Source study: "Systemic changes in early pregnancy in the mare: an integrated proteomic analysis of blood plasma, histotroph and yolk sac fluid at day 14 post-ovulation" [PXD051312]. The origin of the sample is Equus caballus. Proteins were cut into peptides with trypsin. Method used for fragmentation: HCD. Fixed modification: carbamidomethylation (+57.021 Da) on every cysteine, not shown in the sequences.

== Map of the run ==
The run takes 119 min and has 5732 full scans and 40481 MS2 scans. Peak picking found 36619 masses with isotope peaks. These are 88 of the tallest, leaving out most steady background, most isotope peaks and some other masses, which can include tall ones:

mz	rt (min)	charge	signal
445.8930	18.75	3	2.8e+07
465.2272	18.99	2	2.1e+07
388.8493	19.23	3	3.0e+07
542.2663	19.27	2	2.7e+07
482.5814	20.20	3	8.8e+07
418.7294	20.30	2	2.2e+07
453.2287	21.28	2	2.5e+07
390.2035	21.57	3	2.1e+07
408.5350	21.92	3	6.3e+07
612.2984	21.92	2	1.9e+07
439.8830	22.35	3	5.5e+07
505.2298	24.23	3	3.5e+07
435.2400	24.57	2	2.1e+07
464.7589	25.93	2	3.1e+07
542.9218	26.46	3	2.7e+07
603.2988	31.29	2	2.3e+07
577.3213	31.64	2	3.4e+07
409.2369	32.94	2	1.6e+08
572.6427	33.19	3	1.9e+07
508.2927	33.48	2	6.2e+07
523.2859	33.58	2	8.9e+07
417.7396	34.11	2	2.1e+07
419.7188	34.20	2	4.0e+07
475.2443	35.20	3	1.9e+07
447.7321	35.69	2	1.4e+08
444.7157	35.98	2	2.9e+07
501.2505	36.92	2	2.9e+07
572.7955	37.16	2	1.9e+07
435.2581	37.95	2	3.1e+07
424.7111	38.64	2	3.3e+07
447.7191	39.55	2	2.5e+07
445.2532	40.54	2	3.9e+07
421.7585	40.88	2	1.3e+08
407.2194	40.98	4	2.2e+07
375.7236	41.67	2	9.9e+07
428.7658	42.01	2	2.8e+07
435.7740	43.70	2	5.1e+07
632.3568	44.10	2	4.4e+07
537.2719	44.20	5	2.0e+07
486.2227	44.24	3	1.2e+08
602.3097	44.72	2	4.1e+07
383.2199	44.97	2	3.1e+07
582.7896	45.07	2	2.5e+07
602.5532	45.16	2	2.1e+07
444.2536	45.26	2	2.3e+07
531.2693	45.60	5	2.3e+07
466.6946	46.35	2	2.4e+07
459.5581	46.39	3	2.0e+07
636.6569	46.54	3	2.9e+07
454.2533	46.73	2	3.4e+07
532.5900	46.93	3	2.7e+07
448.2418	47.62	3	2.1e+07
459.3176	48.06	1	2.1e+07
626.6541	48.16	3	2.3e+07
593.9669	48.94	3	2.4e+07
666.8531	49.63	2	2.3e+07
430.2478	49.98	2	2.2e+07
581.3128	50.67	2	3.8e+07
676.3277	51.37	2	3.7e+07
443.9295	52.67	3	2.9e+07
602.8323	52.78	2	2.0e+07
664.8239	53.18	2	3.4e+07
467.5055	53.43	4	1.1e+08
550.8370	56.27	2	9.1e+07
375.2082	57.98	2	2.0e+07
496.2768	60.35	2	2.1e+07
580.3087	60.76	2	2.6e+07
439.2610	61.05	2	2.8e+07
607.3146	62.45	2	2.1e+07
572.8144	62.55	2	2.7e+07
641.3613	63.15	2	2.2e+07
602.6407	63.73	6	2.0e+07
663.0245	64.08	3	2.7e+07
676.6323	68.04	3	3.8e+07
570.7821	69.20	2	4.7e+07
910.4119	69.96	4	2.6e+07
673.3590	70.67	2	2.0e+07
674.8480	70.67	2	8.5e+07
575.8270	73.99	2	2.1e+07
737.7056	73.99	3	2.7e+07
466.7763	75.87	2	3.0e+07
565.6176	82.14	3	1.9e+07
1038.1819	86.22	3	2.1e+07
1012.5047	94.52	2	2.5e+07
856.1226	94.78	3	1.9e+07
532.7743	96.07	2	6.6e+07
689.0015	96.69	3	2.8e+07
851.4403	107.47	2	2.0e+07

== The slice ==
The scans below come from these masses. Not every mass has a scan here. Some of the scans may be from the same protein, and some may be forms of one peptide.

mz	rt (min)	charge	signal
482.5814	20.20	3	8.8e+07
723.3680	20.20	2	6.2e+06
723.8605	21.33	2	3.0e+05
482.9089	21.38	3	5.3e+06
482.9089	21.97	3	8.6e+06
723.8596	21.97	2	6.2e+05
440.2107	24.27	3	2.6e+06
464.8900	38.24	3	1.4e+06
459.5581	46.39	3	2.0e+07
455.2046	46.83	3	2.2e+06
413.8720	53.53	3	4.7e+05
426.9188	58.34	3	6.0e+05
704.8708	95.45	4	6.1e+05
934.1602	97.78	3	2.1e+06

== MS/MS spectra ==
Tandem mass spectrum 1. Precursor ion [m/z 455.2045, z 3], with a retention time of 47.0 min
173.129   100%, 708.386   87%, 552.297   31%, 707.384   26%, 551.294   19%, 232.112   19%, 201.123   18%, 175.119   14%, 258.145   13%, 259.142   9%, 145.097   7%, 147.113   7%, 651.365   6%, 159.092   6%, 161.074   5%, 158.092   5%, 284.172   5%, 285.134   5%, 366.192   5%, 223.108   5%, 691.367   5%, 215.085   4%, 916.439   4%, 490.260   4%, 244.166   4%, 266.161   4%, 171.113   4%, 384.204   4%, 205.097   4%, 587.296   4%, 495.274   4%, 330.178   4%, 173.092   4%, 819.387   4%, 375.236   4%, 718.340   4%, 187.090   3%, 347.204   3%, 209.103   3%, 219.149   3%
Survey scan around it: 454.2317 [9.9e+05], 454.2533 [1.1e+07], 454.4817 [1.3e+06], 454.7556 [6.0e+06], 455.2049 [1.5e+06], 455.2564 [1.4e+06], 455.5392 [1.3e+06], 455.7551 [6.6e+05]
Fragment annotation:
y(1) +K 147.113
y(2) +H 284.172
y(5) +MTA 587.296
y(6) +M 718.340
y(7) +T 819.387
y(8) +P 916.439
y(2)-H2O 266.161
a(2) 161.074
Best candidate: GMCVPTMMTAHK - fairly high, 90%
From: Uterocalin (Q28388)
Likely also present: SIGVGFATR (2+), giving y(1) 175.119, b(2) 201.123, b(3) 258.145, y(3) 347.204, y(5) 551.294, y(7) 707.384

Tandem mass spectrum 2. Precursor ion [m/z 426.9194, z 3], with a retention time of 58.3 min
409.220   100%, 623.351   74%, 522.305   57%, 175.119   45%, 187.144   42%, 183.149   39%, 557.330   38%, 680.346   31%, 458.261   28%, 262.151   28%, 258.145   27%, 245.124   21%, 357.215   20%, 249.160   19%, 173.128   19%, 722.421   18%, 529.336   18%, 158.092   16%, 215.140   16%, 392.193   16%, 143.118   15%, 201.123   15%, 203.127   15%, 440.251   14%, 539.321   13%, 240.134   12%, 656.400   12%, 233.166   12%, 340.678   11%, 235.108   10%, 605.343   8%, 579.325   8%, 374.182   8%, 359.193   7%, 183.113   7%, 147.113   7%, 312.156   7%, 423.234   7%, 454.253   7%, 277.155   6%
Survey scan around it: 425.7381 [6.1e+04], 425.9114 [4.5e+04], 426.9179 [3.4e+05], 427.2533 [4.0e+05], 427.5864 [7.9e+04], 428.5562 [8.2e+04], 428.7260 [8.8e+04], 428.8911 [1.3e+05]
Fragment annotation:
y(1) +R 175.119
y(2) +S 262.151
y(3) +F 409.220
y(4) +L 522.305
y(5) +T 623.351
y(6) +V 722.421
b(2) +KE 258.145
b(3) +T 359.193
b(4) +V 458.261
b(5) +V 557.330
b(6) +V 656.400
y(1)-NH3 158.092
y(2)-NH3 245.124
y(3)-NH3 392.193
y(5)-H2O 605.343
b(2)-H2O 240.134
b(4)-H2O 440.251
b(5)-H2O 539.321
a(5) 529.336
TV-CO internal 173.128
TV-H2O internal 183.113
TL-CO internal 187.144
TV internal 201.123
TL internal 215.140
FS internal 235.108
Best candidate: KETVVVTLFSR - high, 99%
From: Uterocalin (Q28388)

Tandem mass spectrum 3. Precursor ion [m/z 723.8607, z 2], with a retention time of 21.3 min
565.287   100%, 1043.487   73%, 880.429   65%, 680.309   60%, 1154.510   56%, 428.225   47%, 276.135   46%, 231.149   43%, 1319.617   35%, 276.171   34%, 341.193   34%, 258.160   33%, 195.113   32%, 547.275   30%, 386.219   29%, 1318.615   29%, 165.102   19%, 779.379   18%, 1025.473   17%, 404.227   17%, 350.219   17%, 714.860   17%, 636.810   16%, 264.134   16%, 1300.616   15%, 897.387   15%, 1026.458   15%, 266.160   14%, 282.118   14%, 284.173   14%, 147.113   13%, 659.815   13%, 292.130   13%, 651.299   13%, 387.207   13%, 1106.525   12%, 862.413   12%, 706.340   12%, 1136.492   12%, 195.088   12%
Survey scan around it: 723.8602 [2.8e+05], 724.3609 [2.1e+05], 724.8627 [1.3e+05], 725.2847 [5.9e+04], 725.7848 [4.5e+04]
Fragment annotation:
y(1) +K 147.113
y(2) +H 284.173
y(3) +G 341.193
y(4) +S 428.225
y(5) +H 565.287
y(6) +N[Deamidated] 680.309
y(7) +V 779.379
y(8) +T 880.429
y(9) +Y 1043.487
y(11) +FQ 1318.615
y(11)^2 659.815
b(2) +KF 276.171
b(3) +Q 404.227
b(9) 1106.525
b(11) +GH 1300.616
y(2)-H2O 266.160
y(5)-H2O 547.275
y(8)-H2O 862.413
y(9)-H2O 1025.473
y(9)-NH3 1026.458
y(10)-NH3 1154.510
y(11)-NH3^2 651.299
b(2)-H2O 258.160
b(3)-H2O 386.219
b(3)-NH3 387.207
precursor-H2O^2 714.860
GH internal 195.088
QY-CO internal 264.134
FQ internal 276.135
HSG internal 282.118
QY internal 292.130
y(11) M+1 1319.617
Best candidate: KFQYTVN[Deamidated]HSGHK - high, 99%
From: Uterocalin (Q28388)

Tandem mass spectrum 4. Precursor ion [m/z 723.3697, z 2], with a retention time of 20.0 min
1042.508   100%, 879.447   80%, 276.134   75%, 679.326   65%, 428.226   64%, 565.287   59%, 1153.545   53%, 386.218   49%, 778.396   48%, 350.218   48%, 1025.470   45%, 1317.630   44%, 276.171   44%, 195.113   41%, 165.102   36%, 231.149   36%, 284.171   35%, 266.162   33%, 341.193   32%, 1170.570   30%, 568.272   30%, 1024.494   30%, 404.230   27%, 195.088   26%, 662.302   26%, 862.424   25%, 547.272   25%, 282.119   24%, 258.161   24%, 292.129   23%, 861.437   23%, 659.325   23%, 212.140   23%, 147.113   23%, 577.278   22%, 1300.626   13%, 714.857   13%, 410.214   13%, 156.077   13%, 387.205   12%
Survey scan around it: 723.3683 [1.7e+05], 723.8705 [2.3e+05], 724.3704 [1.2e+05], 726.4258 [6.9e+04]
Relative to scan 3, the neutral mass is about 0.98 Da lighter. Shared peaks include that scan's b(2), b(3), y(1), y(2), y(3), y(4) and y(5). Shifted by that mass: that scan's y(6) to 679.326, y(7) to 778.396, y(8) to 879.447, y(9) to 1042.508, y(11) to 1317.630.
Fragment annotation:
y(1) +K 147.113
y(2) +H 284.171
y(3) +G 341.193
y(4) +S 428.226
y(5) +H 565.287
y(6) +N 679.326
y(7) +V 778.396
y(8) +T 879.447
y(9) +Y 1042.508
y(10) +Q 1170.570
y(11) +F 1317.630
y(11)^2 659.325
b(2) +KF 276.171
b(3) +Q 404.230
y(2)-H2O 266.162
y(4)-H2O 410.214
y(5)-H2O 547.272
y(6)-NH3 662.302
y(8)-H2O 861.437
y(8)-NH3 862.424
y(9)-H2O 1024.494
y(9)-NH3 1025.470
y(10)-NH3 1153.545
y(10)-NH3^2 577.278
b(2)-H2O 258.161
b(3)-H2O 386.218
b(3)-NH3 387.205
precursor-NH3^2 714.857
GH internal 195.088
FQ internal 276.134
HSG internal 282.119
QY internal 292.129
Best candidate: KFQYTVNHSGHK - high, 99%
From: Uterocalin (Q28388)

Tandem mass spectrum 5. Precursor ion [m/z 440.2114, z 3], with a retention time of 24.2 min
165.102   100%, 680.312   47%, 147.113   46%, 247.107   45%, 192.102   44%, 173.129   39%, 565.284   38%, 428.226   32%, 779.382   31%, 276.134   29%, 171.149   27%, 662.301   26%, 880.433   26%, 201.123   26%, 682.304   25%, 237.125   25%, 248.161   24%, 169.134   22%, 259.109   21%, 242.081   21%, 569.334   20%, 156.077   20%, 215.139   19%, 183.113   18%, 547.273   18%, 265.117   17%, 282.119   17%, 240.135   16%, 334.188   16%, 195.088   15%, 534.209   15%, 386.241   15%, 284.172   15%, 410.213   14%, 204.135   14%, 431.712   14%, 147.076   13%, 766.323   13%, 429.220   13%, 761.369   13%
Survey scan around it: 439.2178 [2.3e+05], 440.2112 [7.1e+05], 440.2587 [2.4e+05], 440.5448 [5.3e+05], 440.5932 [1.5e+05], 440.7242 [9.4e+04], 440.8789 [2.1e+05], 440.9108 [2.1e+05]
Compared with scan 3, the neutral mass is about 128.09 Da lighter. Recurring here: scan 3's y(1), y(2), y(4), y(5), y(6), y(7) and y(8). Shifted by that mass: scan 3's b(3) to 276.134 (b(2) here).
Fragment annotation:
y(1) +K 147.113
y(2) +H 284.172
y(4) +SG 428.226
y(5) +H 565.284
y(6) +N[Deamidated] 680.312
y(7) +V 779.382
y(8) +T 880.433
b(2) +FQ 276.134
y(4)-H2O 410.213
y(5)-H2O 547.273
y(6)-H2O 662.301
y(7)-H2O 761.369
y(8)-H2O^2 431.712
b(2)-NH3 259.109
HSG internal 282.119
Best candidate: FQYTVN[Deamidated]HSGHK - high, 99%
From: Uterocalin (Q28388)

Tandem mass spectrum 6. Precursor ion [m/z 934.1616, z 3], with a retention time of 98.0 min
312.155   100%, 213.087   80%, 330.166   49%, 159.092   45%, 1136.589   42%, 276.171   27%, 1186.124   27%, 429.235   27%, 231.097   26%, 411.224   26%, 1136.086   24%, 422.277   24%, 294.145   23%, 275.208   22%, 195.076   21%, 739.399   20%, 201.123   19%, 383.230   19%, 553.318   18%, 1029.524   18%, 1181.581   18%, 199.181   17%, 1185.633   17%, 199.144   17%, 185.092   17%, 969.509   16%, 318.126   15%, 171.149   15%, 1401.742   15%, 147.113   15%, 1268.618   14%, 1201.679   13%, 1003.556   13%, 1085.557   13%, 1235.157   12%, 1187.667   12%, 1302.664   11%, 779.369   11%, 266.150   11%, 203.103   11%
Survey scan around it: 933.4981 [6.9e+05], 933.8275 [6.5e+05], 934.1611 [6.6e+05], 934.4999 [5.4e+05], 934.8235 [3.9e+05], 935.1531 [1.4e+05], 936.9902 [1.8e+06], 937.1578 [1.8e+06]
Fragment annotation:
y(1) +K 147.113
y(2) +K 275.208
y(3) +F 422.277
y(4) +M 553.318
y(5) +W 739.399
y(7) +VM 969.509
y(9) +PD 1181.581
y(10) +S 1268.618
y(18)^2 1085.557
y(19)^2 +T 1136.086
y(20)^2 +V 1185.633
y(21)^2 +V 1235.157
b(2) +ET 231.097
b(3) +V 330.166
b(4) +V 429.235
b(2)-H2O 213.087
b(3)-H2O 312.155
b(4)-H2O 411.224
a(2) 203.103
VV-CO internal 171.149
SP internal 185.092
VV internal 199.144
TV internal 201.123
FK internal 276.171
MW internal 318.126
imm. W 159.092
y(19)^2 M+1 1136.589
Best candidate: ETVVVTLFSRTPTVSPDVMWMFKK as its M+2 isotope - high, 99%
From: Uterocalin (Q28388)

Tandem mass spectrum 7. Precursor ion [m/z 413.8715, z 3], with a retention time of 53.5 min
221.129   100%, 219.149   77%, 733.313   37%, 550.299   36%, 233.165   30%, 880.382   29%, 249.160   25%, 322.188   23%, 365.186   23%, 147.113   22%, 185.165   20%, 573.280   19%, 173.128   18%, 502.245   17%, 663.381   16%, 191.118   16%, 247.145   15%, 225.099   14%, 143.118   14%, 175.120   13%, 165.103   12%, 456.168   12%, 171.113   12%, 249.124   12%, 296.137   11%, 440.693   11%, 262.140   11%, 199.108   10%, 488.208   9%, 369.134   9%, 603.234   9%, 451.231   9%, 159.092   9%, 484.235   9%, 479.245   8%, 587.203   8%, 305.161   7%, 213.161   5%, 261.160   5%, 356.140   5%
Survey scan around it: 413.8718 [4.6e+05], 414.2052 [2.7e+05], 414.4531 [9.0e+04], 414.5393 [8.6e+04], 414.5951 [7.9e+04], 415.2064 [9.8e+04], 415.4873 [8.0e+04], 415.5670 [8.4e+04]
Fragment annotation:
y(1) +K 147.113
y(3) +SM 365.186
y(4) +H 502.245
y(5) +A 573.280
y(6) +C 733.313
y(7) +F 880.382
y(7)^2 440.693
b(2) +FV 247.145
y(4)-H2O 484.235
a(2) 219.149
AHS internal 296.137
HSM internal 356.140
CAH internal 369.134
CAHS internal 456.168
Best candidate: FVIFCAHSMK - high, 99%
From: Uterocalin (Q28388)

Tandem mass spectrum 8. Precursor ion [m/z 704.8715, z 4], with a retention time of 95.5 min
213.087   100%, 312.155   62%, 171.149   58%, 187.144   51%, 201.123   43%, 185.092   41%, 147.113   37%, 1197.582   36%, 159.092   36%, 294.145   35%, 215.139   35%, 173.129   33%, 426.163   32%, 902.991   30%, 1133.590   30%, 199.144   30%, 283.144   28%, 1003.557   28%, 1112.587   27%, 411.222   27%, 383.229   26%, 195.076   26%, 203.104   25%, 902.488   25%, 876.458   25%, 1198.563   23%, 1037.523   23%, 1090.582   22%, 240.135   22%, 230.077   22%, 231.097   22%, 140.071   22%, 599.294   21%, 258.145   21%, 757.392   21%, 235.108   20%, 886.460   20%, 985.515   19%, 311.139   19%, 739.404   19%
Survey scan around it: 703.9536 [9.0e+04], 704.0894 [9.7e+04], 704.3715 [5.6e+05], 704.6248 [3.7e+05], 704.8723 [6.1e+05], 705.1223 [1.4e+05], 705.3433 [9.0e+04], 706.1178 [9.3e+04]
Fragment annotation:
y(1) +K 147.113
y(5) 739.404
y(9) 1197.582
y(9)^2 599.294
b(2) +ET 231.097
y(9)-CH4SO 1133.590
b(2)-H2O 213.087
b(3)-H2O 312.155
b(4)-H2O 411.222
a(2) 203.104
imm. W 159.092
Best candidate: ETVVVTLFSRTPTVSPDVM[Oxidation]WMFKK as its M+2 isotope - low, 50% / ETVVVTLFSRTPTVSPDVMWM[Oxidation]FKK as its M+2 isotope - very low, 10%
These differ only in where the modification sits.
From: Uterocalin (Q28388), if the peptide is right

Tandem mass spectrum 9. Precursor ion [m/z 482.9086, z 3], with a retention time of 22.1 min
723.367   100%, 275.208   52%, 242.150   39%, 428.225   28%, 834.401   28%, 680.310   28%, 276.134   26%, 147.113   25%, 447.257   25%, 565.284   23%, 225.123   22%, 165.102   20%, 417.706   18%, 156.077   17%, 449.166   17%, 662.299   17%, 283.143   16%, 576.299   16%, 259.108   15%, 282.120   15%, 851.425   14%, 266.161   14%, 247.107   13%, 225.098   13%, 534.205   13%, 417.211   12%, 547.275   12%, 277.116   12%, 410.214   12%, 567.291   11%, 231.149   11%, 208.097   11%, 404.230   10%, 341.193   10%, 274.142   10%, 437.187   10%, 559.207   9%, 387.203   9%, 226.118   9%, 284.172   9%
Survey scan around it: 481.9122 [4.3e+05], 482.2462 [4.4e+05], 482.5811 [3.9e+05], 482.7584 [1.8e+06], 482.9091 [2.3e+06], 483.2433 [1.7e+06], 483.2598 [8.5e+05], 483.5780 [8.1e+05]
Same neutral mass as scan 3, at another charge. Recurring here: that scan's b(3), y(1), y(2), y(3), y(4), y(5) and y(6).
Fragment annotation:
y(1) +K 147.113
y(2) +H 284.172
y(3) +G 341.193
y(4) +S 428.225
y(5) +H 565.284
y(5)^2 283.143
y(6) +N[Deamidated] 680.310
b(3) +KFQ 404.230
b(4) +Y 567.291
y(2)-H2O 266.161
y(4)-H2O 410.214
y(5)-H2O 547.275
y(5)-H2O^2 274.142
y(6)-H2O 662.299
b(3)-NH3 387.203
HSG internal 282.120
Best candidate: KFQYTVN[Deamidated]HSGHK - high, 99%
From: Uterocalin (Q28388)

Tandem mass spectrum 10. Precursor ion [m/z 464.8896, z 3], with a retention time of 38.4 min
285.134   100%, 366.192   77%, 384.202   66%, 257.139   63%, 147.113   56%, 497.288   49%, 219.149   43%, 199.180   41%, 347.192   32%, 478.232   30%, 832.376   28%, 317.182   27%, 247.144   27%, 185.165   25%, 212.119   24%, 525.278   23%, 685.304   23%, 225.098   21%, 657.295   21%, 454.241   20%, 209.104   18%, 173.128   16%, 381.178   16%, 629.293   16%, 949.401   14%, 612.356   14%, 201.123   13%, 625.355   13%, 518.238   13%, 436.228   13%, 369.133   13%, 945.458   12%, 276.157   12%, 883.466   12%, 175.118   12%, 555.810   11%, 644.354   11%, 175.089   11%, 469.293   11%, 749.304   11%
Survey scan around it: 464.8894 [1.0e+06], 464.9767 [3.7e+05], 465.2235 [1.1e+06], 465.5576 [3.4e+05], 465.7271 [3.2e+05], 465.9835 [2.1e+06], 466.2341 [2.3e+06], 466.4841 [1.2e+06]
Fragment annotation:
y(1) +K 147.113
y(3) +SM[Oxidation] 381.178
y(4) +H 518.238
y(6) +CA 749.304
b(2) +HF 285.134
b(3) +V 384.202
b(4) +I 497.288
b(5) +F 644.354
y(3)-CH4SO 317.182
y(4)-CH4SO 454.241
y(5)-CH4SO 525.278
y(6)-CH4SO 685.304
y(7)-CH4SO 832.376
y(8)-CH4SO 945.458
b(3)-H2O 366.192
a(2) 257.139
a(4) 469.293
AH internal 209.104
FV-CO internal 219.149
HS internal 225.098
FV internal 247.144
CAH internal 369.133
Best candidate: HFVIFCAHSM[Oxidation]K - high, 99%
From: Uterocalin (Q28388)

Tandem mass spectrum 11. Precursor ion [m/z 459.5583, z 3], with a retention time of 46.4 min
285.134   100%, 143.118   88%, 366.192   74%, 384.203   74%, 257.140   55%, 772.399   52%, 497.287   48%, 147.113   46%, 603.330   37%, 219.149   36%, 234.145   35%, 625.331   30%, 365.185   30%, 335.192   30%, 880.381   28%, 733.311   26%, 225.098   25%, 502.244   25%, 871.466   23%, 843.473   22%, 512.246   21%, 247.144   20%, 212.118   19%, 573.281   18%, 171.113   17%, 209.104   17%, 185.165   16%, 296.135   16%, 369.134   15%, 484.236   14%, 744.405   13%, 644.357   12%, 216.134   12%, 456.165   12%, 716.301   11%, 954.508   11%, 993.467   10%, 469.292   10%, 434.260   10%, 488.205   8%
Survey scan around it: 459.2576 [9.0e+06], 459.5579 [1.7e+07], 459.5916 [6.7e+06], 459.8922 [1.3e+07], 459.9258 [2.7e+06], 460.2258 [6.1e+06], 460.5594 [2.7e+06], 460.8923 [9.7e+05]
Against scan 10, the neutral mass is about 15.99 Da lighter. Shared peaks include that scan's b(2), b(3), b(4), b(5) and y(1). Shifted by that mass: that scan's y(3) to 365.185, y(4) to 502.244, y(6) to 733.311.
Fragment annotation:
y(1) +K 147.113
y(3) +SM 365.185
y(4) +H 502.244
y(5) +A 573.281
y(6) +C 733.311
y(7) +F 880.381
y(8) +I 993.467
b(2) +HF 285.134
b(3) +V 384.203
b(4) +I 497.287
b(5) +F 644.357
y(4)-H2O 484.236
b(3)-H2O 366.192
a(2) 257.140
a(4) 469.292
AH internal 209.104
FV-CO internal 219.149
HS internal 225.098
FV internal 247.144
AHS internal 296.135
CAH internal 369.134
CAHS internal 456.165
Best candidate: HFVIFCAHSMK - high, 98%
From: Uterocalin (Q28388)

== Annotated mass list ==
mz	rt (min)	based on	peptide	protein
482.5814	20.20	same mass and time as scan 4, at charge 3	KFQYTVNHSGHK	Uterocalin (Q28388)
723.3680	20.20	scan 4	KFQYTVNHSGHK	Uterocalin (Q28388)
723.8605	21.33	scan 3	KFQYTVN[Deamidated]HSGHK	Uterocalin (Q28388)
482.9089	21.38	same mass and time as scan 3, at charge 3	KFQYTVN[Deamidated]HSGHK	Uterocalin (Q28388)
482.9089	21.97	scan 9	KFQYTVN[Deamidated]HSGHK	Uterocalin (Q28388)
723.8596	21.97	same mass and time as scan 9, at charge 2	KFQYTVN[Deamidated]HSGHK	Uterocalin (Q28388)
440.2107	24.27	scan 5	FQYTVN[Deamidated]HSGHK	Uterocalin (Q28388)
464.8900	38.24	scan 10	HFVIFCAHSM[Oxidation]K	Uterocalin (Q28388)
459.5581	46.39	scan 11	HFVIFCAHSMK	Uterocalin (Q28388)
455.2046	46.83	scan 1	GMCVPTMMTAHK	Uterocalin (Q28388)
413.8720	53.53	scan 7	FVIFCAHSMK	Uterocalin (Q28388)
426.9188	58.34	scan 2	KETVVVTLFSR	Uterocalin (Q28388)
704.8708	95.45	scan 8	ETVVVTLFSRTPTVSPDVM[Oxidation]WMFKK as its M+2 isotope (only a guess)	Uterocalin (Q28388), if the peptide is right
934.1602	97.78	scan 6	ETVVVTLFSRTPTVSPDVMWMFKK as its M+2 isotope	Uterocalin (Q28388)

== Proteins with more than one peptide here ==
- Scans 1, 2, 3, 4, 5, 6, 7, 9, 10 and 11: 7 peptides of Uterocalin (Q28388). These scans cover residues 80-91, 95-106, 117-127 and 130-154 of its 180 residues. Scan 8 may belong here too.